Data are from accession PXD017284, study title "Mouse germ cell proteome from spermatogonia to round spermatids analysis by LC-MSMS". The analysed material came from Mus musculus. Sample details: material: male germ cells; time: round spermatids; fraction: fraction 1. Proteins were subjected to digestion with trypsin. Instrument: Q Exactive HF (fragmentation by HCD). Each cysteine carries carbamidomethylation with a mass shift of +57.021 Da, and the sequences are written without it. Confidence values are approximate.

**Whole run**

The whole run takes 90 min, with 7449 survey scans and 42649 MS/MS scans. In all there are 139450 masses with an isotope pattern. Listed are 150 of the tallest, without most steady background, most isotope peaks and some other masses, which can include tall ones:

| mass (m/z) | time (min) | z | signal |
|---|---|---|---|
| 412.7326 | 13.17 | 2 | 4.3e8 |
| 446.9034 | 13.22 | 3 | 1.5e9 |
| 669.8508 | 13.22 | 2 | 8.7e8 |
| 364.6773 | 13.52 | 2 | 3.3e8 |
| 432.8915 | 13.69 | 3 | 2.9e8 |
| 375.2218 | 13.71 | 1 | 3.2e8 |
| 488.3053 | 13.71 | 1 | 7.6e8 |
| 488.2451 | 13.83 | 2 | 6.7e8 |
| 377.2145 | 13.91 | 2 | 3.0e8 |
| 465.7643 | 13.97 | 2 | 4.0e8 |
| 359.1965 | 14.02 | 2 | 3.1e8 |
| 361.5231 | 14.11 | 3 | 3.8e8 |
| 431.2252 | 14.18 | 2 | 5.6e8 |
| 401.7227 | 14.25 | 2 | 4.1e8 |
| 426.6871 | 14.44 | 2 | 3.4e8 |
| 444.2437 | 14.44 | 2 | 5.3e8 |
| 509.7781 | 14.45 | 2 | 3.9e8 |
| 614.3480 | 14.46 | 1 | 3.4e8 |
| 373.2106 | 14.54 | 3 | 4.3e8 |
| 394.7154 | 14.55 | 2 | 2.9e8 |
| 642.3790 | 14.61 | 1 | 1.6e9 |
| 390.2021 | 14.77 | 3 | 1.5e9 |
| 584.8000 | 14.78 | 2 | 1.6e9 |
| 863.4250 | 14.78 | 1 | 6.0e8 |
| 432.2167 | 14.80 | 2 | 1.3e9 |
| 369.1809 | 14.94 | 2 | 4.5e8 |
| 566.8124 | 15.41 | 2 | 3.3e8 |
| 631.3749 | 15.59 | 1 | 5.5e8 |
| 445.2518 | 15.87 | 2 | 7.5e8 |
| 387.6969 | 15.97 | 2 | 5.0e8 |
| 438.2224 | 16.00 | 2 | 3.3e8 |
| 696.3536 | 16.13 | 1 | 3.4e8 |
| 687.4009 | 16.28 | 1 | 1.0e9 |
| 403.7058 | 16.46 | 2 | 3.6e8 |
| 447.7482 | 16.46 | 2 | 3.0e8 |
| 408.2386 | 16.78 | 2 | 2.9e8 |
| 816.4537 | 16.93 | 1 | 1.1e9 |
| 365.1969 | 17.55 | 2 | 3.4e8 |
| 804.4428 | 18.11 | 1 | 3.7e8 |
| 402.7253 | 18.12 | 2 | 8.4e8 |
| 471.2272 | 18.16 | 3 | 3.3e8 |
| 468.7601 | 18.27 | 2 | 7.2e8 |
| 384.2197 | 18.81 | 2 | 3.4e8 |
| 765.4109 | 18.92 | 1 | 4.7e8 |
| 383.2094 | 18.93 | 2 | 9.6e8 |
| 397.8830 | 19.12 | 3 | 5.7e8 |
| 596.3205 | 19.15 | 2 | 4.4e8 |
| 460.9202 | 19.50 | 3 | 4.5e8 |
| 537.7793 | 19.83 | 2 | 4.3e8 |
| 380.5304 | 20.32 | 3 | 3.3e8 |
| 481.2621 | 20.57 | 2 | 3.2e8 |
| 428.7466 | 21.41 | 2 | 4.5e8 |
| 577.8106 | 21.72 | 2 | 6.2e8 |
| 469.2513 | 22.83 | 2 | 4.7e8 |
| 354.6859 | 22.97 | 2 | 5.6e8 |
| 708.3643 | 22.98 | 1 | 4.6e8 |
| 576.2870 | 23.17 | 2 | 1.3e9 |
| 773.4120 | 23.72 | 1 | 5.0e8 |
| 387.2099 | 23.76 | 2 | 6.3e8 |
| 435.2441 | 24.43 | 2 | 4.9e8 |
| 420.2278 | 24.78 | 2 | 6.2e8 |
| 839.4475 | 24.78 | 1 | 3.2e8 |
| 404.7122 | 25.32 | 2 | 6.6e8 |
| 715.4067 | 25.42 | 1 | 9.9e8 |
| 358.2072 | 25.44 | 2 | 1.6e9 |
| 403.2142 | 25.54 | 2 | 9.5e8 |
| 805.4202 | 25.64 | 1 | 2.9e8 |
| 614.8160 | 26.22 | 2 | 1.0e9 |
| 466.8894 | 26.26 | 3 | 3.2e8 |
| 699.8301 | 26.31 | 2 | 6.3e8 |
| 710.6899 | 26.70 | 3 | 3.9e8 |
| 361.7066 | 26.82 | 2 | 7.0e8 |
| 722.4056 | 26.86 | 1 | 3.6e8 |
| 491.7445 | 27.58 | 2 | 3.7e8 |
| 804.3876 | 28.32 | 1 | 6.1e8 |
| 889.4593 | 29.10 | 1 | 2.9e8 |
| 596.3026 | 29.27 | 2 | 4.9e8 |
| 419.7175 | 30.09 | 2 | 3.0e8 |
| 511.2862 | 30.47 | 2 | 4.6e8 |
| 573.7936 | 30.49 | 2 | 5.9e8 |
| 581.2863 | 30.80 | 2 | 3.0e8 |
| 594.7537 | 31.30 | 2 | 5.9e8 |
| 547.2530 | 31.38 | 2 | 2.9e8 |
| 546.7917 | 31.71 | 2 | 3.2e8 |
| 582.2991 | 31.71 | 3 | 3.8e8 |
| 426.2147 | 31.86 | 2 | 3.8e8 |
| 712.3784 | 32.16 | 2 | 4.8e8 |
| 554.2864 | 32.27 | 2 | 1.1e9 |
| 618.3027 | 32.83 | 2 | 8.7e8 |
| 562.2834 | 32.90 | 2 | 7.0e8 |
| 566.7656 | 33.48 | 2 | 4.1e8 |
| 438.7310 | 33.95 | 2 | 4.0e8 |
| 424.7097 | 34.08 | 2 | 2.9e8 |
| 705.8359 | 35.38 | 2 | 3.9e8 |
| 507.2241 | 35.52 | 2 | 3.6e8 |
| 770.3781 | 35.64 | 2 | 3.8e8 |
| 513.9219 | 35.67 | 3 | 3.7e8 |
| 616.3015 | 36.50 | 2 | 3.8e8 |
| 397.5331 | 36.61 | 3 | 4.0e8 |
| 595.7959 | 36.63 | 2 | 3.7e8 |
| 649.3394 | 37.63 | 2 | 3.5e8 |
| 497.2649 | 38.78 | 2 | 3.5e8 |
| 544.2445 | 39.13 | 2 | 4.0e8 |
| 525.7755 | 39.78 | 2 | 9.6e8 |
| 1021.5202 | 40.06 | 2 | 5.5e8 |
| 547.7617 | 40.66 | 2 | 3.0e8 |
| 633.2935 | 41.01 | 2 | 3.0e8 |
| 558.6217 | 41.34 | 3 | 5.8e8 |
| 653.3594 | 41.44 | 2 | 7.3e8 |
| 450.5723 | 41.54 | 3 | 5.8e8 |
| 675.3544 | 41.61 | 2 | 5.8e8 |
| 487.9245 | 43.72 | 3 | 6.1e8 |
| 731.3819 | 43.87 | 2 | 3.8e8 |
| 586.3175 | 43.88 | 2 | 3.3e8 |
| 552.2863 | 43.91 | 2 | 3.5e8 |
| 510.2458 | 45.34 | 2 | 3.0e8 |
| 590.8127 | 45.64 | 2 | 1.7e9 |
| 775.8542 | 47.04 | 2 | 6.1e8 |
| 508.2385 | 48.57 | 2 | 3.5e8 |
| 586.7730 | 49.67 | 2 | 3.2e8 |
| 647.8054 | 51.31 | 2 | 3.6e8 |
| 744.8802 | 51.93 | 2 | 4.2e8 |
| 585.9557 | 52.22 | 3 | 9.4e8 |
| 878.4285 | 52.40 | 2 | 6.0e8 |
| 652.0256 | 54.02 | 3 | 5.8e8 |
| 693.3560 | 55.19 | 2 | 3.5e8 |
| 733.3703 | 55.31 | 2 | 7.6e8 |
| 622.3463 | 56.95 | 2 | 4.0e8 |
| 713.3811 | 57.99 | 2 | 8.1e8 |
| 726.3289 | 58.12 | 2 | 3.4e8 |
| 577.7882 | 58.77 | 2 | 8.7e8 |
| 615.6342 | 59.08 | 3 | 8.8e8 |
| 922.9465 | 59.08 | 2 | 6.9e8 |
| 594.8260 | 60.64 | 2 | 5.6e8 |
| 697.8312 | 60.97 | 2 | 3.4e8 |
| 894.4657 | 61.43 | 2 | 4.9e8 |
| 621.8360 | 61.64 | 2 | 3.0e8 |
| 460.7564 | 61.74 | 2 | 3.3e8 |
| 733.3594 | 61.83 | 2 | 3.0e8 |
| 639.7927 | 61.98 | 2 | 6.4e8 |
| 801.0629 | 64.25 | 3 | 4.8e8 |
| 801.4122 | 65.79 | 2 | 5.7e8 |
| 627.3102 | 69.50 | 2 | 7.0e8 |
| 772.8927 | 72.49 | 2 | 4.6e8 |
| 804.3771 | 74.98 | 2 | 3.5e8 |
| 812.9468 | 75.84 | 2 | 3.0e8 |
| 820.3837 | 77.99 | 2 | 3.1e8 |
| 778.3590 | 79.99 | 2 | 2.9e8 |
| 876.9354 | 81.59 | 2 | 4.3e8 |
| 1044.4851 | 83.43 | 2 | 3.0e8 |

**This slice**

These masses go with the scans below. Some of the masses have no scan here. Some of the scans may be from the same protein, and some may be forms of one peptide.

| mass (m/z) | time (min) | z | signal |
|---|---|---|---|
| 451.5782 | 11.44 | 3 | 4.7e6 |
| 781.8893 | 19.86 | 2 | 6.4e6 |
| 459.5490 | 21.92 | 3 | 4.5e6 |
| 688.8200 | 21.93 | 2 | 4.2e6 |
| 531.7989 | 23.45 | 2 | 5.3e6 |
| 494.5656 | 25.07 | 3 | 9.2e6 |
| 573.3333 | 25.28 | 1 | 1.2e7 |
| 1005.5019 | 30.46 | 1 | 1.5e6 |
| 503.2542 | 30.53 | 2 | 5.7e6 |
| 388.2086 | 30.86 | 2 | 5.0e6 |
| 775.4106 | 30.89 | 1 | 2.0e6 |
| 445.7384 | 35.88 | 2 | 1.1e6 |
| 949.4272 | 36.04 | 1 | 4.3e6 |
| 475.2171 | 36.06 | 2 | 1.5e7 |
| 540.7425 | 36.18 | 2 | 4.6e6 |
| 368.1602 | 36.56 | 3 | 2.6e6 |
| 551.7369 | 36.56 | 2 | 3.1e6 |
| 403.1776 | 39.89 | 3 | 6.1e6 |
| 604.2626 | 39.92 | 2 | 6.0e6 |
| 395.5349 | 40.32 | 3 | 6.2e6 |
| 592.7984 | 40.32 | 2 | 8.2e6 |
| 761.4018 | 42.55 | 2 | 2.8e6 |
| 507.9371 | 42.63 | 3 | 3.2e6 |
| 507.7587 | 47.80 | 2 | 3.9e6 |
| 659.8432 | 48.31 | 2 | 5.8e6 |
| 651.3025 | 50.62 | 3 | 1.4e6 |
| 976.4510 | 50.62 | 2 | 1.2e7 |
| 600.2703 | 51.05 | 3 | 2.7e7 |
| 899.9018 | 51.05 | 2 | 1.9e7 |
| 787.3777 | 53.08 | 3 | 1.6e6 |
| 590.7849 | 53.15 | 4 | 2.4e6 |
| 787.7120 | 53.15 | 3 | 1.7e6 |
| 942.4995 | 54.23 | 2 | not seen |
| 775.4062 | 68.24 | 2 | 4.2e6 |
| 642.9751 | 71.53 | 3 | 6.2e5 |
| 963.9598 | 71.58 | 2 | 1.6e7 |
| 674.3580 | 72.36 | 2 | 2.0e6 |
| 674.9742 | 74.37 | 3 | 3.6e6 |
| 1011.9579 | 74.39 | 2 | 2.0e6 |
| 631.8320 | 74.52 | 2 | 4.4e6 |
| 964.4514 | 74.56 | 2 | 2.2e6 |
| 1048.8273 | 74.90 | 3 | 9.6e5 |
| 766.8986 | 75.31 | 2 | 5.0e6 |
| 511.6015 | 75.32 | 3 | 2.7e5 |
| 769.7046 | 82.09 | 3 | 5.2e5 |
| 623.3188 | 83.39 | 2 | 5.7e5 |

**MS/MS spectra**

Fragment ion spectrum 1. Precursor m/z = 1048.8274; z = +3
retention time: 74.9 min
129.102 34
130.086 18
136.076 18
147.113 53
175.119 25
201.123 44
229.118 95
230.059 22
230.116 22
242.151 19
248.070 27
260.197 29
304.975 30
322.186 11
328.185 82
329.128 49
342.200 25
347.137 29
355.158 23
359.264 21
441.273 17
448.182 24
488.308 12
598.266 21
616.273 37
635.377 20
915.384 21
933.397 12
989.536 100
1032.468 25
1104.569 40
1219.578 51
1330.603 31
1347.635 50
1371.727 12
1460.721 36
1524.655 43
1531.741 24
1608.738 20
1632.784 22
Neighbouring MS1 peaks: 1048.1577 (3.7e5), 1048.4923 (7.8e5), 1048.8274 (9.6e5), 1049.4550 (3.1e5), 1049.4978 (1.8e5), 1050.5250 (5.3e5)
Possible peptides:
* CSVTSVESTVSSGTQTAIQDDPEQFEVIK picked at isotope +2 (confidence 0.99)
Protein: Brefeldin A-inhibited guanine nucleotide-exchange protein 2 (Arfgef2, A2A5R2)
Peaks accounted for: 147.11 is y1; 260.20 is y2; 359.26 is y3; 488.31 is y4; 635.38 is y5; 989.54 is y8; 1104.57 is y9; 1219.58 is y10; 1347.64 is y11; 1460.72 is y12; 1531.74 is y13; 1632.78 is y14; 248.07 is b2; 347.14 is b3; 448.18 is b4; 129.10 is y1-H2O; 130.09 is y1-NH3; 1330.60 is y11-NH3; 230.06 is b2-H2O; 329.13 is b3-H2O; 616.27 is b6-H2O; 933.40 is b9-H2O; 1032.47 is b10-H2O; 201.12 is int VT; 229.12 is int VE; 242.15 is int IQ; 342.20 is int EVI; 355.16 is int PEQ

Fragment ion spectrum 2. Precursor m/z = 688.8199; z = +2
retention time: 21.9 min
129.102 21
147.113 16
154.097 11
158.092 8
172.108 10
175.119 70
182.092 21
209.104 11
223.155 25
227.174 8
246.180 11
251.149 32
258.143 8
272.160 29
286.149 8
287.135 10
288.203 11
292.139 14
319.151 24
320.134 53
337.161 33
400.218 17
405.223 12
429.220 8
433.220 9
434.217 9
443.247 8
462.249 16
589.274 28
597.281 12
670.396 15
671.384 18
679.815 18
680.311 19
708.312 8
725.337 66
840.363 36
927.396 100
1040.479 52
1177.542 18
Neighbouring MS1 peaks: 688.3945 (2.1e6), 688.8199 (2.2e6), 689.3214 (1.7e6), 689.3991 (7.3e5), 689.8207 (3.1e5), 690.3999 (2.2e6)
Possible peptides:
* QAHLSN(deam)QYMQR (confidence 0.99)
Protein: a variant or close relative of Polyadenylate-binding protein 1 (Pabpc1, P29341)
Peaks accounted for: 175.12 is y1; 434.22 is y3; 597.28 is y4; 725.34 is y5; 840.36 is y6; 927.40 is y7; 1040.48 is y8; 1177.54 is y9; 589.27 is y9²⁺; 337.16 is b3; 158.09 is y1-NH3; 286.15 is y2-NH3; 708.31 is y5-NH3; 182.09 is b2-H2O; 319.15 is b3-H2O; 320.13 is b3-NH3; 433.22 is b4-NH3; 172.11 is a2; 679.82 is p-H2O²⁺; 680.31 is p-NH3²⁺; 209.10 is int AH; 223.16 is int HL-CO; 251.15 is int HL

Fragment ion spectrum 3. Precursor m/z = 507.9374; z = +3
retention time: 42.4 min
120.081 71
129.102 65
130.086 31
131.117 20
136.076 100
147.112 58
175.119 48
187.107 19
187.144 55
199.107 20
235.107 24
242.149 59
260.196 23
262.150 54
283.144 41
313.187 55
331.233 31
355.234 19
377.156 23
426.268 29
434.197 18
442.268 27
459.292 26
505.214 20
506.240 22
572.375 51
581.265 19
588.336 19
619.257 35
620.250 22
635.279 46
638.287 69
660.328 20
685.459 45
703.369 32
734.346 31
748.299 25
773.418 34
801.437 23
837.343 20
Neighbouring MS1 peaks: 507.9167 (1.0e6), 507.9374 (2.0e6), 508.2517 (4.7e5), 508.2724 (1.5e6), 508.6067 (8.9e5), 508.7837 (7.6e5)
Possible peptides:
* EQHQNEALLQAIK (confidence 0.99)
Protein: Tetratricopeptide repeat protein 4 (Ttc4, Q8R3H9)
Peaks accounted for: 147.11 is y1; 260.20 is y2; 331.23 is y3; 459.29 is y4; 572.38 is y5; 685.46 is y6; 837.34 is b7; 129.10 is y1-H2O; 130.09 is y1-NH3; 442.27 is y4-NH3; 377.16 is b3-H2O; 505.21 is b4-H2O; 619.26 is b5-H2O; 748.30 is b6-H2O; 313.19 is int LQA; 355.23 is int LLQ; 426.27 is int ALLQ

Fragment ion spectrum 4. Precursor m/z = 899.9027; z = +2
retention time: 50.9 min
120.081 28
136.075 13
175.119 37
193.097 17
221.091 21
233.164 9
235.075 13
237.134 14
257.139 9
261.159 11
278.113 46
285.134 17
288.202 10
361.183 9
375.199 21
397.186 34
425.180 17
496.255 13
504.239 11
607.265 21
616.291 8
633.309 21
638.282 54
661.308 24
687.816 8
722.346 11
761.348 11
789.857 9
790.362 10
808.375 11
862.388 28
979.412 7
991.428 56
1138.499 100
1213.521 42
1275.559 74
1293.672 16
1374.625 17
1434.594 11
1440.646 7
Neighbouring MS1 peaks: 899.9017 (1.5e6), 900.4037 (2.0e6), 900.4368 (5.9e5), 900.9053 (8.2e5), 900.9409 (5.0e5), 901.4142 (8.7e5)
Possible peptides:
* GYGFVHFETQEEAER (confidence 0.99)
Protein: a variant or close relative of Polyadenylate-binding protein 1 (Pabpc1, P29341)
Peaks accounted for: 175.12 is y1; 375.20 is y3; 504.24 is y4; 761.35 is y6; 862.39 is y7; 991.43 is y8; 1138.50 is y9; 1275.56 is y10; 638.28 is y10²⁺; 1374.63 is y11; 687.82 is y11²⁺; 789.86 is y13²⁺; 221.09 is b2; 278.11 is b3; 425.18 is b4; 661.31 is b6; 808.38 is b7; 790.36 is b7-H2O; 193.10 is a2; 397.19 is a4; 633.31 is a6; 237.13 is int VH; 257.14 is int HF-CO; 285.13 is int HF; 120.08 is imm F; 136.08 is imm Y

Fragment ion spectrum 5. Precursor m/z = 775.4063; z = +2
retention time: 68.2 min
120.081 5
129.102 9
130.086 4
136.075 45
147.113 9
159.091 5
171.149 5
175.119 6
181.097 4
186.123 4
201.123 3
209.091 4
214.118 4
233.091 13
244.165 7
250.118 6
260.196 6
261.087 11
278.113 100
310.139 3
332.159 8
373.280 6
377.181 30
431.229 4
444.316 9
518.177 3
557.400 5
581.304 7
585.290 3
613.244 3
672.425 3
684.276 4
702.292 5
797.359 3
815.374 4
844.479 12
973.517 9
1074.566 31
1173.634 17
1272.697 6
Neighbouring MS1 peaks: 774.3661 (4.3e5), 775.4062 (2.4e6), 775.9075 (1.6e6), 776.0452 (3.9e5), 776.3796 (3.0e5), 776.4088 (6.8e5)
Possible peptides:
* YNVVTEGN(deam)DIALLK (confidence 0.95)
Protein: Acrosin (Acr, P23578)
Peaks accounted for: 147.11 is y1; 260.20 is y2; 373.28 is y3; 444.32 is y4; 557.40 is y5; 672.43 is y6; 844.48 is y8; 973.52 is y9; 1074.57 is y10; 1173.63 is y11; 1272.70 is y12; 278.11 is b2; 377.18 is b3; 129.10 is y1-H2O; 130.09 is y1-NH3; 261.09 is b2-NH3; 250.12 is a2; 186.12 is int NV-CO; 201.12 is int VT; 214.12 is int NV; 136.08 is imm Y

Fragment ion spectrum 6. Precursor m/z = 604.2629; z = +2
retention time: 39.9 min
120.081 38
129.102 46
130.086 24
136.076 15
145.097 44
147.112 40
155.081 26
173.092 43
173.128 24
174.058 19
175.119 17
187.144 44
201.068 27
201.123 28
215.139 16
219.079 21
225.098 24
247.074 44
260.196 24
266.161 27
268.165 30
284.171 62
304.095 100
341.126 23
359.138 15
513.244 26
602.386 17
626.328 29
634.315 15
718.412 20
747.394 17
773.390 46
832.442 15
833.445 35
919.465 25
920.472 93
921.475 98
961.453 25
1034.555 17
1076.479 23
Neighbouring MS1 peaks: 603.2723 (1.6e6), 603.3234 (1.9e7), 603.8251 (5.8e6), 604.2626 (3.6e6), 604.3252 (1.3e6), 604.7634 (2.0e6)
Possible peptides:
* MN(deam)GMFLNDHK (confidence 0.99)
Protein: a variant or close relative of Polyadenylate-binding protein 1 (Pabpc1, P29341)
Peaks accounted for: 147.11 is y1; 284.17 is y2; 513.24 is y4; 626.33 is y5; 773.39 is y6; 961.45 is y8; 1076.48 is y9; 247.07 is b2; 304.10 is b3; 129.10 is y1-H2O; 130.09 is y1-NH3; 266.16 is y2-H2O; 219.08 is a2; 120.08 is imm F

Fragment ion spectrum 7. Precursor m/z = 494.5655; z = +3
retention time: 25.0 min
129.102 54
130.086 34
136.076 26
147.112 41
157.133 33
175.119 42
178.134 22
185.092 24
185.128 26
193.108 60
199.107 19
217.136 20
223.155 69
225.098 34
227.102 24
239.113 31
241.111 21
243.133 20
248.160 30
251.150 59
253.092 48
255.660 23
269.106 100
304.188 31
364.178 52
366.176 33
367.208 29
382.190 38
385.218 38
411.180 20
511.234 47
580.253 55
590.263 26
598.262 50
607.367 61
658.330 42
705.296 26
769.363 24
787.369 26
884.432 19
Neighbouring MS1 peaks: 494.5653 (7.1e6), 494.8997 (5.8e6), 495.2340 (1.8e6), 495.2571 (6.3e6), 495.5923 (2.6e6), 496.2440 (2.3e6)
Possible peptides:
* HMLESPECLHTK (confidence 0.99)
Protein: a variant or close relative of Polyadenylate-binding protein 1 (Pabpc1, P29341)
Peaks accounted for: 147.11 is y1; 248.16 is y2; 385.22 is y3; 658.33 is y5; 787.37 is y6; 884.43 is y7; 269.11 is b2; 382.19 is b3; 511.23 is b4; 598.26 is b5; 129.10 is y1-H2O; 130.09 is y1-NH3; 367.21 is y3-H2O; 769.36 is y6-H2O; 364.18 is b3-H2O; 580.25 is b5-H2O; 241.11 is a2; 185.09 is int SP; 199.11 is int PE-CO; 223.16 is int LH-CO; 227.10 is int PE; 239.11 is int HT; 243.13 is int LE; 251.15 is int LH; 411.18 is int CLH

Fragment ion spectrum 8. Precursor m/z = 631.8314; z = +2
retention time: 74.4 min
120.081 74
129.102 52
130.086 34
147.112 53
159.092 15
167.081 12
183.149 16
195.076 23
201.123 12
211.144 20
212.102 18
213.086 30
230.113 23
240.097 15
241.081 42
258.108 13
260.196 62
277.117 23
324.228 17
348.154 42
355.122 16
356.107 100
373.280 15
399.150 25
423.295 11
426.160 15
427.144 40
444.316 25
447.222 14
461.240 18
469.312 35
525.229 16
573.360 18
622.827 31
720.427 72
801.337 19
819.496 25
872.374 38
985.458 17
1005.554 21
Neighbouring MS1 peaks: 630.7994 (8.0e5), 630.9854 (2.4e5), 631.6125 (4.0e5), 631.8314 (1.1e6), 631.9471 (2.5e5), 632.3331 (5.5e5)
Possible peptides:
* QEDAVFEAILK (confidence 0.99)
Protein: Kelch-like protein 10 (Klhl10, Q9D5V2)
Peaks accounted for: 147.11 is y1; 260.20 is y2; 373.28 is y3; 444.32 is y4; 573.36 is y5; 720.43 is y6; 819.50 is y7; 1005.55 is y9; 258.11 is b2; 129.10 is y1-H2O; 130.09 is y1-NH3; 240.10 is b2-H2O; 241.08 is b2-NH3; 355.12 is b3-H2O; 356.11 is b3-NH3; 426.16 is b4-H2O; 427.14 is b4-NH3; 525.23 is b5-H2O; 801.34 is b7-H2O; 872.37 is b8-H2O; 985.46 is b9-H2O; 230.11 is a2; 622.83 is p-H2O²⁺; 277.12 is int FE; 348.15 is int FEA; 447.22 is int AVFE; 461.24 is int FEAI; 120.08 is imm F

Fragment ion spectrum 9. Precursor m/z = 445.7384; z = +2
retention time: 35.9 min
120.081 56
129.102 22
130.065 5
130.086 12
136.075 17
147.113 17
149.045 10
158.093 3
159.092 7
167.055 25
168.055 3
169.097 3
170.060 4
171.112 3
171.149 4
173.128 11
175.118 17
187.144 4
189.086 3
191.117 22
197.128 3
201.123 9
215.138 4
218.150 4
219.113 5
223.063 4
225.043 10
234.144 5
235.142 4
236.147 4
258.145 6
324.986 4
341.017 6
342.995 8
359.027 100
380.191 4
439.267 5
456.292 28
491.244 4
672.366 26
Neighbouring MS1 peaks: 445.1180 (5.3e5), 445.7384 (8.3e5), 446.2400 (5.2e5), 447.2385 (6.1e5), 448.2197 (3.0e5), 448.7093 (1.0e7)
Possible peptides:
* AFSEPALR (confidence 0.90)
Protein: Spermatogenesis-associated protein 9 (Spata9, Q9D9R3)
Peaks accounted for: 175.12 is y1; 456.29 is y4; 672.37 is y6; 219.11 is b2; 158.09 is y1-NH3; 439.27 is y4-NH3; 191.12 is a2; 120.08 is imm F

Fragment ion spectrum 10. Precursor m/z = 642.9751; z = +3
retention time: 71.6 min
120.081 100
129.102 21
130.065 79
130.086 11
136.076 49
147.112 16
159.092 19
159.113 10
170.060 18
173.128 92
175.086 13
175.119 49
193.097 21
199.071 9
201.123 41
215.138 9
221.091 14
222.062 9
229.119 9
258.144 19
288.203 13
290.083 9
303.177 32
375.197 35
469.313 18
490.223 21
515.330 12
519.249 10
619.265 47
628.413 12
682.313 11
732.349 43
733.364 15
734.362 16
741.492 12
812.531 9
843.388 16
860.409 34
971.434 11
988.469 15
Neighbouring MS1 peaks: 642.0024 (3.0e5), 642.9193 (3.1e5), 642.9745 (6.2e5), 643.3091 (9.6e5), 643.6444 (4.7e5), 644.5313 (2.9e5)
Possible peptides:
* SLGYASVNFQQLEDAER (confidence 0.99)
Protein: a variant or close relative of Polyadenylate-binding protein 1 (Pabpc1, P29341)
Peaks accounted for: 175.12 is y1; 375.20 is y3; 490.22 is y4; 619.27 is y5; 732.35 is y6; 860.41 is y7; 988.47 is y8; 201.12 is b2; 258.14 is b3; 843.39 is y7-NH3; 971.43 is y8-NH3; 173.13 is a2; 193.10 is int GY-CO; 221.09 is int GY; 120.08 is imm F; 136.08 is imm Y

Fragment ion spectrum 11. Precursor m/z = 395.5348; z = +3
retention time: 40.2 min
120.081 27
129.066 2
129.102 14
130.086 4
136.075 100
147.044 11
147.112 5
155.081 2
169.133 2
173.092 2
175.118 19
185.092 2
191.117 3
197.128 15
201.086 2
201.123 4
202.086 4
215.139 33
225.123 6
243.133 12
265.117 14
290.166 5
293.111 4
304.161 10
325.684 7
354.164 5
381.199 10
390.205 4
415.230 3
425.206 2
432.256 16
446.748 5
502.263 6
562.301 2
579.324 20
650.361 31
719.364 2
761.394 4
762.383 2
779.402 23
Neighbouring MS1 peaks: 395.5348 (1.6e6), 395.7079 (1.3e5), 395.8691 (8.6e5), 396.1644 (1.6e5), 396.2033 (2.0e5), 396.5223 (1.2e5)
Possible peptides:
* YELEAFKER (confidence 0.99)
Protein: Hsp90 co-chaperone Cdc37 (Cdc37, Q61081)
Peaks accounted for: 175.12 is y1; 304.16 is y2; 432.26 is y3; 579.32 is y4; 290.17 is y4²⁺; 650.36 is y5; 325.68 is y5²⁺; 779.40 is y6; 390.21 is y6²⁺; 446.75 is y7²⁺; 293.11 is b2; 415.23 is y3-NH3; 562.30 is y4-NH3; 761.39 is y6-H2O; 762.38 is y6-NH3; 381.20 is y6-H2O²⁺; 502.26 is y8-H2O²⁺; 265.12 is a2; 173.09 is int EA-CO; 201.09 is int EA; 215.14 is int EL-CO; 225.12 is int EL-H2O; 243.13 is int EL; 120.08 is imm F; 136.08 is imm Y

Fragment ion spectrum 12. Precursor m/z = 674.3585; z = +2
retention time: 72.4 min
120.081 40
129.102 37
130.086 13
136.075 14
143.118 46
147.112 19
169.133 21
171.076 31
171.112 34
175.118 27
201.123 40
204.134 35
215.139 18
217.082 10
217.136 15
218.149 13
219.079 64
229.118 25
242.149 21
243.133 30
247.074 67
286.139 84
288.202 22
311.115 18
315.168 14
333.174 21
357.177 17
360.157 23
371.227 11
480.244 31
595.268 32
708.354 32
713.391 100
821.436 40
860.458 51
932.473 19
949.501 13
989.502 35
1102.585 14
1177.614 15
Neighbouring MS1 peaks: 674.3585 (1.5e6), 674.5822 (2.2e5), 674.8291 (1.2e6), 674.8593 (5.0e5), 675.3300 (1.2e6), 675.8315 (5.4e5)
Possible peptides:
* VADLQLIDFEGK (confidence 0.99)
Protein: Calcium-binding protein 39 (Cab39, Q06138)
Peaks accounted for: 147.11 is y1; 204.13 is y2; 333.17 is y3; 480.24 is y4; 595.27 is y5; 708.35 is y6; 821.44 is y7; 949.50 is y8; 1177.61 is y10; 171.11 is b2; 286.14 is b3; 129.10 is y1-H2O; 130.09 is y1-NH3; 315.17 is y3-H2O; 932.47 is y8-NH3; 143.12 is a2; 201.12 is int DL-CO; 229.12 is int DL; 242.15 is int LQ; 357.18 is int DLQ; 120.08 is imm F

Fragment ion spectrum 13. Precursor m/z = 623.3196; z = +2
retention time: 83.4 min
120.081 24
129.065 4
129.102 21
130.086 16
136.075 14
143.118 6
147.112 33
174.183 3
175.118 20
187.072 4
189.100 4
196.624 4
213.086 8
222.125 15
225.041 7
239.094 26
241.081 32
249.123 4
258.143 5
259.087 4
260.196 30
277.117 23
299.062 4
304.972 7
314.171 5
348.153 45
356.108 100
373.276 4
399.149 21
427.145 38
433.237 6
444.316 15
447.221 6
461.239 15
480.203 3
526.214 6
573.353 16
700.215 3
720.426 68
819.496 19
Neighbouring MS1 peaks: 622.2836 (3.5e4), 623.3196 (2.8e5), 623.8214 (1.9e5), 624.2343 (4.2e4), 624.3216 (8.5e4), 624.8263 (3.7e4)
Against scan 8, this peptide measures about 17.02 Da lighter. Shared peaks include that scan's y1, y2, y3, y4, y5, y6 and y7. Shifted by that mass: scan 8's b2 to 241.08.
Possible peptides:
* (pyro)-QEDAVFEAILK (confidence 0.99)
Protein: Kelch-like protein 10 (Klhl10, Q9D5V2)
Peaks accounted for: 147.11 is y1; 260.20 is y2; 373.28 is y3; 444.32 is y4; 573.35 is y5; 720.43 is y6; 819.50 is y7; 241.08 is b2; 356.11 is b3; 427.15 is b4; 526.21 is b5; 129.10 is y1-H2O; 130.09 is y1-NH3; 213.09 is a2; 399.15 is a4; 187.07 is int DA; 249.12 is int FE-CO; 277.12 is int FE; 314.17 is int EAI; 348.15 is int FEA; 447.22 is int AVFE; 461.24 is int FEAI; 120.08 is imm F

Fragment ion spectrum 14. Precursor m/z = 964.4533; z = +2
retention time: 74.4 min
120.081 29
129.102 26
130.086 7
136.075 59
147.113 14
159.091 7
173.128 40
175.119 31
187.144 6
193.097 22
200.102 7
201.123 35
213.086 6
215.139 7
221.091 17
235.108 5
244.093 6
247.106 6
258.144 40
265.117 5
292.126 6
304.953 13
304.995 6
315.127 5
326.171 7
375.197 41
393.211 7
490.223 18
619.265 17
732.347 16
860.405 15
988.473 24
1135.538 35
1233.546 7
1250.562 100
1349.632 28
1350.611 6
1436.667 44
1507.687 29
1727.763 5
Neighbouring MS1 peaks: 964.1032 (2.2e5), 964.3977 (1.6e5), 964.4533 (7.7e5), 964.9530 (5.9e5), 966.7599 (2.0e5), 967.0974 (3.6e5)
Relative to scan 10, the neutral mass is about 0.99 Da heavier. Recurring here: scan 10's b3, y1, y3, y4, y5, y6, y7 and y8.
Possible peptides:
* SLGYASVN(deam)FQQLEDAER (confidence 0.99)
Protein: a variant or close relative of Polyadenylate-binding protein 1 (Pabpc1, P29341)
Peaks accounted for: 175.12 is y1; 375.20 is y3; 490.22 is y4; 619.27 is y5; 732.35 is y6; 860.41 is y7; 988.47 is y8; 1135.54 is y9; 1250.56 is y10; 1349.63 is y11; 1436.67 is y12; 1507.69 is y13; 1727.76 is y15; 201.12 is b2; 258.14 is b3; 1233.55 is y10-NH3; 173.13 is a2; 193.10 is int GY-CO; 221.09 is int GY; 235.11 is int YA; 292.13 is int GYA; 120.08 is imm F; 136.08 is imm Y

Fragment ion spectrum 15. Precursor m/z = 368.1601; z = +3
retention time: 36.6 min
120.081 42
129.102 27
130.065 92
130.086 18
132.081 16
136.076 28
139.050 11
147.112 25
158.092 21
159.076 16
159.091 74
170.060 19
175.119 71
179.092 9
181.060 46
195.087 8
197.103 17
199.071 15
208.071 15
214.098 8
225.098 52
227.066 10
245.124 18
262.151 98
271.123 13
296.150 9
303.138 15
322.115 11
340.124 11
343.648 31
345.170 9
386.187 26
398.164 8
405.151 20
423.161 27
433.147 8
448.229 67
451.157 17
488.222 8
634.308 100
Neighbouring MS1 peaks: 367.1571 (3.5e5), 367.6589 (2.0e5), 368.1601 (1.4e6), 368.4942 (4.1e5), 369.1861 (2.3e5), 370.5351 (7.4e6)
Possible peptides:
* EDSHWWSR (confidence 0.99)
Protein: Mitochondrial inner membrane m-AAA protease component AFG3L2 (Afg3l2, Q8JZQ2)
Peaks accounted for: 175.12 is y1; 262.15 is y2; 448.23 is y3; 634.31 is y4; 386.19 is y5²⁺; 158.09 is y1-NH3; 245.12 is y2-NH3; 227.07 is b2-H2O; 451.16 is b4-H2O; 197.10 is int SH-CO; 225.10 is int SH; 322.12 is int DSH-H2O; 340.12 is int DSH; 159.09 is imm W

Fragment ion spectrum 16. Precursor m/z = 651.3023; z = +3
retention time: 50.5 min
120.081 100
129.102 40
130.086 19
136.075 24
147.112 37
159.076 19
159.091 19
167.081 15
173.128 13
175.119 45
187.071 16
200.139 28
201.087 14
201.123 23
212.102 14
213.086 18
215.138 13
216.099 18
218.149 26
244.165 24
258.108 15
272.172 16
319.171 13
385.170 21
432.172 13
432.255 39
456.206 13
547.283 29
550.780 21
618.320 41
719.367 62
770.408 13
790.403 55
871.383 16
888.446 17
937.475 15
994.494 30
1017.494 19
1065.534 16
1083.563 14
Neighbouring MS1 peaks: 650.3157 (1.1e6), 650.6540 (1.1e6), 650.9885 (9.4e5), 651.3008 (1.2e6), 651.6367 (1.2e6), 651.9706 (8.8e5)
Possible peptides:
* SSQEAPSAEAGFATADLSGR (confidence 0.99)
Protein: Coordinator of PRMT5 and differentiation stimulator (Coprs, Q9CQ13)
Peaks accounted for: 175.12 is y1; 319.17 is y3; 432.26 is y4; 547.28 is y5; 618.32 is y6; 719.37 is y7; 790.40 is y8; 937.48 is y9; 994.49 is y10; 1065.53 is y11; 432.17 is b4; 159.08 is int SA; 173.13 is int LS-CO; 187.07 is int AD; 201.09 is int EA; 201.12 is int LS; 216.10 is int SQ; 258.11 is int QE; 385.17 is int EAPS; 456.21 is int PSAEA; 120.08 is imm F

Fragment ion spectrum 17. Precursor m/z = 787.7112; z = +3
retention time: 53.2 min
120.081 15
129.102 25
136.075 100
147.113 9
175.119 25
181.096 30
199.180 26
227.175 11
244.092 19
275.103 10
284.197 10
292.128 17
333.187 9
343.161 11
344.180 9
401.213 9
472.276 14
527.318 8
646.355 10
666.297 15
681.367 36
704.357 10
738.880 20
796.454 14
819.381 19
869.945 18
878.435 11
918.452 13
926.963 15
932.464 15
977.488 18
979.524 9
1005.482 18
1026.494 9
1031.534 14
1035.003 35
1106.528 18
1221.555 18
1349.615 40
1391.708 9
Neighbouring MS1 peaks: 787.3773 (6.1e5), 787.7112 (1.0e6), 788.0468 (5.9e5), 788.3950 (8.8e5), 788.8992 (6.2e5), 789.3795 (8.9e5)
Possible peptides:
* YQDTNYVDTLNPEHLRPER picked at isotope +1 (confidence 0.90)
Protein: IQ motif and ankyrin repeat domain-containing protein 1 (Iqank1, Q3TYL0)
Peaks accounted for: 175.12 is y1; 401.21 is y3; 681.37 is y11²⁺; 738.88 is y12²⁺; 869.95 is y14²⁺; 926.96 is y15²⁺; 977.49 is y16²⁺; 1035.00 is y17²⁺; 292.13 is b2; 918.45 is y15-NH3²⁺; 1026.49 is y17-NH3²⁺; 275.10 is b2-NH3; 244.09 is int QD; 136.08 is imm Y

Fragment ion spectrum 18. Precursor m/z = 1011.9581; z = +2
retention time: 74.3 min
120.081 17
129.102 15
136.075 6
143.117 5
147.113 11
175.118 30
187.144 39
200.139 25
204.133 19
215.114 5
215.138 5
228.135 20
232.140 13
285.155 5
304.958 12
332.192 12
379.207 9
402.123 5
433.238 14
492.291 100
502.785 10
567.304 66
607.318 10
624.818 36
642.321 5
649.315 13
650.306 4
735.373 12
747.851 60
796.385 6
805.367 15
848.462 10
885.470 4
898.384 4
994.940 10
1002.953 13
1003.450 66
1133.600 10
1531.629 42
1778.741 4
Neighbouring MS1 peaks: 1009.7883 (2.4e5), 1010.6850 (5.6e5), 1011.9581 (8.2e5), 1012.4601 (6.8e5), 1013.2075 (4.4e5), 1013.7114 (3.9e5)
Possible peptides:
* NLGEDMDDERLQDLFGR (confidence 0.99)
Protein: a variant or close relative of Polyadenylate-binding protein 1 (Pabpc1, P29341)
Peaks accounted for: 175.12 is y1; 232.14 is y2; 379.21 is y3; 492.29 is y4; 607.32 is y5; 735.37 is y6; 848.46 is y7; 502.79 is y8²⁺; 1133.60 is y9; 567.30 is y9²⁺; 624.82 is y10²⁺; 747.85 is y12²⁺; 805.37 is y13²⁺; 228.14 is b2; 285.16 is b3; 1531.63 is b13; 215.11 is y2-NH3; 1778.74 is y15-NH3; 200.14 is a2; 1002.95 is p-H2O²⁺; 1003.45 is p-NH3²⁺; 120.08 is imm F

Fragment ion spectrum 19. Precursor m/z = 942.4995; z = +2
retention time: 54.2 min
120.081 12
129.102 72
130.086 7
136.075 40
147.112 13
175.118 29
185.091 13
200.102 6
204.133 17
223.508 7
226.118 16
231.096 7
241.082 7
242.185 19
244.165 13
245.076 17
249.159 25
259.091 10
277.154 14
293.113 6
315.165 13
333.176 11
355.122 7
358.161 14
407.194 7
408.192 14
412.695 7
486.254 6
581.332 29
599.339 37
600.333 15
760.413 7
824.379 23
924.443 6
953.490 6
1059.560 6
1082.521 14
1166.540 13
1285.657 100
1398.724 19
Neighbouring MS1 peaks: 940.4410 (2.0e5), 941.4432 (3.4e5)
Possible peptides:
* EDLKLPEGELGKEIEGK (confidence 0.99)
Protein: Eukaryotic translation initiation factor 5A-2 (Eif5a2, Q8BGY2)
Peaks accounted for: 147.11 is y1; 204.13 is y2; 333.18 is y3; 760.41 is y7; 1059.56 is y10; 1285.66 is y12; 1398.72 is y13; 245.08 is b2; 358.16 is b3; 486.25 is b4; 599.34 is b5; 129.10 is y1-H2O; 130.09 is y1-NH3; 315.17 is y3-H2O; 581.33 is b5-H2O; 242.19 is int LK

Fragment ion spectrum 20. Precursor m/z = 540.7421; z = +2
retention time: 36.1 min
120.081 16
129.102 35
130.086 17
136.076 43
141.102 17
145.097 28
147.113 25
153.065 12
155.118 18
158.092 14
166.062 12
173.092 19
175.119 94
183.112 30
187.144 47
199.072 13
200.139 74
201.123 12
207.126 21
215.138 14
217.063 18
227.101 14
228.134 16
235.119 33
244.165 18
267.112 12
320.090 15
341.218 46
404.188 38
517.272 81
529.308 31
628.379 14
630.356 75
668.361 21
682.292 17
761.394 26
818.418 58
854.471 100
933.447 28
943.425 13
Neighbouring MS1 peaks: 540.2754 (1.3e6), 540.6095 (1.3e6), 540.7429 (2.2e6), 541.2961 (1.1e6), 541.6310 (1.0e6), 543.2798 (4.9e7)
Possible peptides:
* M(ox)N(deam)GMLLNDR (confidence 0.99)
Protein: Polyadenylate-binding protein 1 (Pabpc1, P29341) (or a close relative)
Peaks accounted for: 175.12 is y1; 404.19 is y3; 517.27 is y4; 630.36 is y5; 761.39 is y6; 818.42 is y7; 933.45 is y8; 320.09 is b3; 158.09 is y1-NH3; 199.07 is b2-CH4SO; 341.22 is int LLN

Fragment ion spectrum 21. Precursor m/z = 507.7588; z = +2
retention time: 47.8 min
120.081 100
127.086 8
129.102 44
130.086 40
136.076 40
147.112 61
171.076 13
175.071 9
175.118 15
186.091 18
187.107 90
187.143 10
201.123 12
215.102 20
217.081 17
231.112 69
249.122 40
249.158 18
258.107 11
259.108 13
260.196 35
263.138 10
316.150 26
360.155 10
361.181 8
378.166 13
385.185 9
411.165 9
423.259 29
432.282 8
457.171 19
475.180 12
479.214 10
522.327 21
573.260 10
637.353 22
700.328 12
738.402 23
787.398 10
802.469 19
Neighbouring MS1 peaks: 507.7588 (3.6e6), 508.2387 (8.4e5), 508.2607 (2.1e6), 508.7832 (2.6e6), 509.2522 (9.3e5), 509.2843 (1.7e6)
Possible peptides:
* EFTN(deam)VYIK (confidence 0.99)
Protein: Polyadenylate-binding protein 1 (Pabpc1, P29341)
Peaks accounted for: 147.11 is y1; 260.20 is y2; 423.26 is y3; 522.33 is y4; 637.35 is y5; 738.40 is y6; 378.17 is b3; 129.10 is y1-H2O; 130.09 is y1-NH3; 259.11 is b2-H2O; 360.16 is b3-H2O; 475.18 is b4-H2O; 249.12 is a2; 187.11 is int N(deam)V-CO; 215.10 is int N(deam)V; 217.08 is int TN(deam); 263.14 is int VY; 316.15 is int TN(deam)V; 479.21 is int TN(deam)VY; 120.08 is imm F; 136.08 is imm Y

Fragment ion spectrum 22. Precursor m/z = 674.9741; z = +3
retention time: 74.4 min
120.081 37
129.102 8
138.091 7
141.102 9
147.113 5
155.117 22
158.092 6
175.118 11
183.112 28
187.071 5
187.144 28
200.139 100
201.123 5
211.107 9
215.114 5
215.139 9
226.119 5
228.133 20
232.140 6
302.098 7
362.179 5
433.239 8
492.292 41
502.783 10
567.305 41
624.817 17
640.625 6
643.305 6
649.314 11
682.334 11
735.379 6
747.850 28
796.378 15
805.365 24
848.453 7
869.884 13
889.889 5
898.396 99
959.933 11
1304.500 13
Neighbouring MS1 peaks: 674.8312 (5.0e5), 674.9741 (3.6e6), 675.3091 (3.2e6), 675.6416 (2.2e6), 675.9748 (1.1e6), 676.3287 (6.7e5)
The same neutral mass as scan 18, in a different charge state and at about the same time. Recurring here: that scan's y4, y6, y7, y8²⁺, y9²⁺, y10²⁺, y12²⁺ and y13²⁺.
Possible peptides:
* NLGEDMDDERLQDLFGR (confidence 0.99)
Protein: a variant or close relative of Polyadenylate-binding protein 1 (Pabpc1, P29341)
Peaks accounted for: 175.12 is y1; 232.14 is y2; 492.29 is y4; 735.38 is y6; 848.45 is y7; 502.78 is y8²⁺; 567.31 is y9²⁺; 624.82 is y10²⁺; 682.33 is y11²⁺; 747.85 is y12²⁺; 805.37 is y13²⁺; 869.88 is y14²⁺; 898.40 is y15²⁺; 228.13 is b2; 158.09 is y1-NH3; 215.11 is y2-NH3; 362.18 is y3-NH3; 889.89 is y15-NH3²⁺; 211.11 is b2-NH3; 200.14 is a2; 187.07 is int GE; 302.10 is int GED; 120.08 is imm F

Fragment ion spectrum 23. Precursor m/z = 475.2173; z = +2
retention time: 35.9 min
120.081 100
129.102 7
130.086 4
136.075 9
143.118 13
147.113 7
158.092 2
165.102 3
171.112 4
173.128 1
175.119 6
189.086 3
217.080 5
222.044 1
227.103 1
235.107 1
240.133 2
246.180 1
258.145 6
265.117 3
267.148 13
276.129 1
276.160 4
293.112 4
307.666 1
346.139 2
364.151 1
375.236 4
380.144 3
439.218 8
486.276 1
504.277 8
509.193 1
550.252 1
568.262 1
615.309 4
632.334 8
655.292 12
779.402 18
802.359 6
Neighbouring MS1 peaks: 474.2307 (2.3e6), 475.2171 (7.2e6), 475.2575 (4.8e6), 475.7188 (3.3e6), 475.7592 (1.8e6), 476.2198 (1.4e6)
Possible peptides:
* FFSEYEK (confidence 0.99)
Protein: Calcium-binding protein 39 (Cab39, Q06138)
Peaks accounted for: 147.11 is y1; 439.22 is y3; 568.26 is y4; 655.29 is y5; 802.36 is y6; 129.10 is y1-H2O; 130.09 is y1-NH3; 258.15 is y2-H2O; 550.25 is y4-H2O; 267.15 is a2; 189.09 is int SE-CO; 217.08 is int SE; 235.11 is int FS; 265.12 is int EY-CO; 293.11 is int EY; 346.14 is int FSE-H2O; 364.15 is int FSE; 380.14 is int SEY; 120.08 is imm F; 136.08 is imm Y

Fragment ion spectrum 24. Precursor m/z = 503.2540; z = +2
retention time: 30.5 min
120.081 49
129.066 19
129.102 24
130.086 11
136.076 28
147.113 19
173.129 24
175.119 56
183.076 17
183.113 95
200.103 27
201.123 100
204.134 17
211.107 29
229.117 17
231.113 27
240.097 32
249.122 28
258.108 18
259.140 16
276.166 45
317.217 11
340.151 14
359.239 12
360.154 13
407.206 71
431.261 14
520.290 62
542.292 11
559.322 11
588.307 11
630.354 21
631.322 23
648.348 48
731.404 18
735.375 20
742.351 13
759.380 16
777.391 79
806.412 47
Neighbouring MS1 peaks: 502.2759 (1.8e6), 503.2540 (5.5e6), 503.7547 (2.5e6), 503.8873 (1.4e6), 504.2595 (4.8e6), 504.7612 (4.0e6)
Possible peptides:
* EVEQLMTR (confidence 0.99)
Protein: IQ motif and ankyrin repeat domain-containing protein 1 (Iqank1, Q3TYL0)
Peaks accounted for: 175.12 is y1; 276.17 is y2; 407.21 is y3; 520.29 is y4; 648.35 is y5; 777.39 is y6; 229.12 is b2; 259.14 is y2-NH3; 631.32 is y5-NH3; 759.38 is y6-H2O; 211.11 is b2-H2O; 340.15 is b3-H2O; 201.12 is a2; 240.10 is int EQ-H2O; 258.11 is int EQ

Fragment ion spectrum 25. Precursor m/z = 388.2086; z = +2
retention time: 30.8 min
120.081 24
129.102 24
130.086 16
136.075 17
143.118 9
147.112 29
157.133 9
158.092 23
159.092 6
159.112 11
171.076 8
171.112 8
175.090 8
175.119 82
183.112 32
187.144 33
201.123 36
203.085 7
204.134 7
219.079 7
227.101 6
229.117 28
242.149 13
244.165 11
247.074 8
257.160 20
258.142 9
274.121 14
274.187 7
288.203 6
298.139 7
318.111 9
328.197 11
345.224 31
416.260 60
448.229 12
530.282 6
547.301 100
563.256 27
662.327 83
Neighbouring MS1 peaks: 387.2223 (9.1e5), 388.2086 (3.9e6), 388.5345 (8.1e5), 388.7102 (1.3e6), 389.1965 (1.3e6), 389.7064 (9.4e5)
Possible peptides:
* LDMAAVR (confidence 0.99)
Protein: DNA mismatch repair protein Msh2 (Msh2, P43247)
Peaks accounted for: 175.12 is y1; 274.19 is y2; 345.22 is y3; 416.26 is y4; 547.30 is y5; 662.33 is y6; 229.12 is b2; 158.09 is y1-NH3; 257.16 is y2-NH3; 328.20 is y3-NH3; 201.12 is a2; 143.12 is int AV-CO; 171.11 is int AV; 175.09 is int MA-CO; 203.09 is int MA; 219.08 is int DM-CO; 242.15 is int AAV; 247.07 is int DM; 274.12 is int MAA; 318.11 is int DMA

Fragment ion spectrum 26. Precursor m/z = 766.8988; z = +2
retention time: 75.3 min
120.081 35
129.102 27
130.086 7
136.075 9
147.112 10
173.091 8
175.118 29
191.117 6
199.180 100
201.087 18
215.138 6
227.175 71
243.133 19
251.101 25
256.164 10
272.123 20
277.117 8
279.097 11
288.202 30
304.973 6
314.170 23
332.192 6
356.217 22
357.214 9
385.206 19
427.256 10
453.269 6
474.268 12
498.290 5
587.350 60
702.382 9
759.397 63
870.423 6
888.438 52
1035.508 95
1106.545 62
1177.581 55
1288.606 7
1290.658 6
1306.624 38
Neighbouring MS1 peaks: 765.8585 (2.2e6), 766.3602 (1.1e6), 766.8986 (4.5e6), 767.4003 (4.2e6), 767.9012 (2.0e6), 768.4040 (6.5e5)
Possible peptides:
* LLEAAFEGDLGEIR (confidence 0.99)
Protein: IQ motif and ankyrin repeat domain-containing protein 1 (Iqank1, Q3TYL0)
Peaks accounted for: 175.12 is y1; 288.20 is y2; 474.27 is y4; 587.35 is y5; 702.38 is y6; 759.40 is y7; 888.44 is y8; 1035.51 is y9; 1106.55 is y10; 1177.58 is y11; 1306.62 is y12; 227.18 is b2; 356.22 is b3; 427.26 is b4; 498.29 is b5; 870.42 is y8-H2O; 1288.61 is y12-H2O; 199.18 is a2; 173.09 is int EA-CO; 201.09 is int EA; 215.14 is int LE-CO; 243.13 is int LE; 272.12 is int EAA; 277.12 is int FE; 314.17 is int LEA; 385.21 is int LEAA; 120.08 is imm F

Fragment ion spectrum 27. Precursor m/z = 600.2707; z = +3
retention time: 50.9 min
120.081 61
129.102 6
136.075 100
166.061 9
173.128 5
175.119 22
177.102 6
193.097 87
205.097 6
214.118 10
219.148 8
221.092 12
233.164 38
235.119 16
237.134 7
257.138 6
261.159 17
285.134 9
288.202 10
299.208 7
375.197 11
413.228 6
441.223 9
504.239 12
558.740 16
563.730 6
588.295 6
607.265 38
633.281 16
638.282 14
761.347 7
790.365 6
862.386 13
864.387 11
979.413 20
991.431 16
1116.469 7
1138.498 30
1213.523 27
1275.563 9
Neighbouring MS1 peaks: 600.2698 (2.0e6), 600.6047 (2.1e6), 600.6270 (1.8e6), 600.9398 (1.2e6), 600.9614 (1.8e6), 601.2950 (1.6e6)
The same neutral mass as scan 4, at another charge and at about the same time. The peaks in common include scan 4's y3, y4, y6, y7, y8, y9, y10 and y10²⁺.
Possible peptides:
* GYGFVHFETQEEAER (confidence 0.99)
Protein: a variant or close relative of Polyadenylate-binding protein 1 (Pabpc1, P29341)
Peaks accounted for: 175.12 is y1; 375.20 is y3; 504.24 is y4; 633.28 is y5; 761.35 is y6; 862.39 is y7; 991.43 is y8; 1138.50 is y9; 1275.56 is y10; 638.28 is y10²⁺; 221.09 is b2; 790.37 is b7-H2O; 193.10 is a2; 177.10 is int GF-CO; 205.10 is int GF; 237.13 is int VH; 257.14 is int HF-CO; 285.13 is int HF; 441.22 is int GFVH; 120.08 is imm F; 136.08 is imm Y

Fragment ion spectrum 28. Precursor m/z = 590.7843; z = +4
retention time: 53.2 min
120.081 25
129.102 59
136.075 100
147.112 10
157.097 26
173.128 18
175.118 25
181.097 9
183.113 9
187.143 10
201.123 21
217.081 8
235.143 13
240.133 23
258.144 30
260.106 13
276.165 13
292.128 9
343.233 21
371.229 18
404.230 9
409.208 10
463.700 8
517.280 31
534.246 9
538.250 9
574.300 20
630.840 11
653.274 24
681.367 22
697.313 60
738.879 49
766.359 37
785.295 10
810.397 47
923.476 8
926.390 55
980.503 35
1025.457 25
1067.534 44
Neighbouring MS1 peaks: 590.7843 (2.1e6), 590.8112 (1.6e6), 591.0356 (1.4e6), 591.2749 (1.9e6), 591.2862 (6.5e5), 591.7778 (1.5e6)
Possible peptides:
* YQDTNYVDTLNPEHLRPER (confidence 0.99)
Protein: IQ motif and ankyrin repeat domain-containing protein 1 (Iqank1, Q3TYL0)
Peaks accounted for: 175.12 is y1; 404.23 is y6²⁺; 517.28 is y8²⁺; 574.30 is y9²⁺; 630.84 is y10²⁺; 681.37 is y11²⁺; 738.88 is y12²⁺; 292.13 is b2; 136.08 is imm Y

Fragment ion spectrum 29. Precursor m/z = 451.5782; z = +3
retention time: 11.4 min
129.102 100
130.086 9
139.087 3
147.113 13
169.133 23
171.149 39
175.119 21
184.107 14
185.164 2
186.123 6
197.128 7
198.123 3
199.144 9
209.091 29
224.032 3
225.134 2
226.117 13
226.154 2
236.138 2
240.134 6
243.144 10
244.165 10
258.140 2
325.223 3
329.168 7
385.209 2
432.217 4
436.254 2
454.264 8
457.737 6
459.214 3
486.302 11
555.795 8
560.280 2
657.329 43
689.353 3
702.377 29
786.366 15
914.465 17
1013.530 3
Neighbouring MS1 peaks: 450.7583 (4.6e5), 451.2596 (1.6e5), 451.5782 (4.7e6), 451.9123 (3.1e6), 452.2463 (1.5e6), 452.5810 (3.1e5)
Possible peptides:
* NKPVKEPQQER (confidence 0.99)
Protein: Acrosin (Acr, P23578)
Peaks accounted for: 175.12 is y1; 432.22 is y3; 560.28 is y4; 657.33 is y5; 329.17 is y5²⁺; 786.37 is y6; 914.47 is y7; 457.74 is y7²⁺; 1013.53 is y8; 555.80 is y9²⁺; 243.14 is b2; 225.13 is b2-H2O; 226.12 is b2-NH3; 325.22 is int KPV; 454.26 is int PVKE

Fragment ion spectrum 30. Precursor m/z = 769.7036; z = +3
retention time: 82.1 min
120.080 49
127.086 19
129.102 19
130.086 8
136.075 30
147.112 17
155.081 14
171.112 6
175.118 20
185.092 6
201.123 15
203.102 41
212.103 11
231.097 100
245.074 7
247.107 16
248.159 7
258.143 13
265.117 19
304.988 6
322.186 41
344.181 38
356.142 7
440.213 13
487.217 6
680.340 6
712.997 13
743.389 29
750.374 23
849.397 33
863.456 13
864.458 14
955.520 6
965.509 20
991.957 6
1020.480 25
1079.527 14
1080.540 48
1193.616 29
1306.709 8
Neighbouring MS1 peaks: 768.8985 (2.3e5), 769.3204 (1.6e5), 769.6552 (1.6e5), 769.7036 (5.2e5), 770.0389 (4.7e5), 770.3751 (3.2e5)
Possible peptides:
* LGPGGLDPVEVYESLPEELQK + a calcium ion in place of two protons (+37.947 Da) (site open) (confidence 0.40)
Protein: Hsp90 co-chaperone Cdc37 (Cdc37, Q61081), if the peptide is right
Peaks accounted for: 147.11 is y1; 743.39 is y6; 849.40 is y14²⁺; 991.96 is y17²⁺; 1020.48 is y18²⁺; 713.00 is y19³⁺; 171.11 is b2; 129.10 is y1-H2O; 130.09 is y1-NH3; 258.14 is y2-NH3; 212.10 is int GPG; 356.14 is int PEE; 440.21 is int PGGLD; 136.08 is imm Y

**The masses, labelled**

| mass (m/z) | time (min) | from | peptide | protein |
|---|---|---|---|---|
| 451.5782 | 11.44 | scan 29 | NKPVKEPQQER | Acr |
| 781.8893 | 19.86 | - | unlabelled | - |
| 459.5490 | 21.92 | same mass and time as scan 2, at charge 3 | QAHLSN(deam)QYMQR | a variant or close relative of Pabpc1 |
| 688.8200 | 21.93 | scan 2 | QAHLSN(deam)QYMQR | a variant or close relative of Pabpc1 |
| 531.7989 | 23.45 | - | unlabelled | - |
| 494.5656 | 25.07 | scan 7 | HMLESPECLHTK | a variant or close relative of Pabpc1 |
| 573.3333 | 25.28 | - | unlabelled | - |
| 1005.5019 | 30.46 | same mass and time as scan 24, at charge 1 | EVEQLMTR | Iqank1 |
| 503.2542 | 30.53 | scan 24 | EVEQLMTR | Iqank1 |
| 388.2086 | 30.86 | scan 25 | LDMAAVR | Msh2 |
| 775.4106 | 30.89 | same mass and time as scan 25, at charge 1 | LDMAAVR | Msh2 |
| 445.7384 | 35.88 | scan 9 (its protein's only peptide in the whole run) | AFSEPALR | Spata9 (rests on one peptide) |
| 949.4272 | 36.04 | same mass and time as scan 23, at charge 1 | FFSEYEK | Cab39 |
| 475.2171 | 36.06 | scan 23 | FFSEYEK | Cab39 |
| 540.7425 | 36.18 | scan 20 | M(ox)N(deam)GMLLNDR | Pabpc1 (or a close relative) |
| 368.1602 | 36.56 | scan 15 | EDSHWWSR | Afg3l2 |
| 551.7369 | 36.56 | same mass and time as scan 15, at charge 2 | EDSHWWSR | Afg3l2 |
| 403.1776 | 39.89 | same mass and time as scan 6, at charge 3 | MN(deam)GMFLNDHK | a variant or close relative of Pabpc1 |
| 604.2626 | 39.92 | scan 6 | MN(deam)GMFLNDHK | a variant or close relative of Pabpc1 |
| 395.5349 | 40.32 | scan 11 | YELEAFKER | Cdc37 |
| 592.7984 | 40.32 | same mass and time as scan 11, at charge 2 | YELEAFKER | Cdc37 |
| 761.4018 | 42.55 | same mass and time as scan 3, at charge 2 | EQHQNEALLQAIK | Ttc4 |
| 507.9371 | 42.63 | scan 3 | EQHQNEALLQAIK | Ttc4 |
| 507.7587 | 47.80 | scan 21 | EFTN(deam)VYIK | Pabpc1 |
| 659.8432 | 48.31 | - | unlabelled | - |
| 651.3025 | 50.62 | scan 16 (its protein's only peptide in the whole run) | SSQEAPSAEAGFATADLSGR | Coprs (rests on one peptide) |
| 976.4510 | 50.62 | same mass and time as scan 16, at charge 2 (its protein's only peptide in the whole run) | SSQEAPSAEAGFATADLSGR | Coprs (rests on one peptide) |
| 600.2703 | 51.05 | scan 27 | GYGFVHFETQEEAER | a variant or close relative of Pabpc1 |
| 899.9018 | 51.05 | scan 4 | GYGFVHFETQEEAER | a variant or close relative of Pabpc1 |
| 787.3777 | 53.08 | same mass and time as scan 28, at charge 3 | YQDTNYVDTLNPEHLRPER | Iqank1 |
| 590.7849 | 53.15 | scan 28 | YQDTNYVDTLNPEHLRPER | Iqank1 |
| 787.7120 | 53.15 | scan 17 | YQDTNYVDTLNPEHLRPER picked at isotope +1 | Iqank1 |
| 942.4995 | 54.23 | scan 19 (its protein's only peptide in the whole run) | EDLKLPEGELGKEIEGK | Eif5a2 (rests on one peptide) |
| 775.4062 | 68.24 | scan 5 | YNVVTEGN(deam)DIALLK | Acr |
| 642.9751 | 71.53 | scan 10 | SLGYASVNFQQLEDAER | a variant or close relative of Pabpc1 |
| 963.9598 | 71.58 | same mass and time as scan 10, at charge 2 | SLGYASVNFQQLEDAER | a variant or close relative of Pabpc1 |
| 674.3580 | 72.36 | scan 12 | VADLQLIDFEGK | Cab39 |
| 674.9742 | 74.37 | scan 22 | NLGEDMDDERLQDLFGR | a variant or close relative of Pabpc1 |
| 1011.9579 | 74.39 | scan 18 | NLGEDMDDERLQDLFGR | a variant or close relative of Pabpc1 |
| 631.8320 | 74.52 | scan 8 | QEDAVFEAILK | Klhl10 |
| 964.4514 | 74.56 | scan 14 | SLGYASVN(deam)FQQLEDAER | a variant or close relative of Pabpc1 |
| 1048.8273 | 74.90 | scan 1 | CSVTSVESTVSSGTQTAIQDDPEQFEVIK picked at isotope +2 | Arfgef2 |
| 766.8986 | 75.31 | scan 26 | LLEAAFEGDLGEIR | Iqank1 |
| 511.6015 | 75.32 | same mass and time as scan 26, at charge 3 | LLEAAFEGDLGEIR | Iqank1 |
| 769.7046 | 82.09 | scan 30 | LGPGGLDPVEVYESLPEELQK + a calcium ion in place of two protons (+37.947 Da) (site open) (only a guess) | Cdc37, if the peptide is right |
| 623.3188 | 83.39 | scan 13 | (pyro)-QEDAVFEAILK | Klhl10 |

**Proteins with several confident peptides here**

- Scans 2, 4, 6, 7, 10, 14, 18, 20, 21, 22 and 27: 8 peptides of Polyadenylate-binding protein 1 (Pabpc1, P29341) or of its close relatives.
- Scans 5 and 29: 2 peptides of Acrosin (Acr, P23578). These scans cover residues 114-124 and 135-148 of its 436 residues.
- Scans 12 and 23: 2 peptides of Calcium-binding protein 39 (Cab39, Q06138). These scans cover residues 84-95 and 210-216 of its 341 residues.
- Scans 17, 24, 26 and 28: 3 peptides of IQ motif and ankyrin repeat domain-containing protein 1 (Iqank1, Q3TYL0). These scans cover residues 139-152, 157-164 and 444-462 of its 540 residues.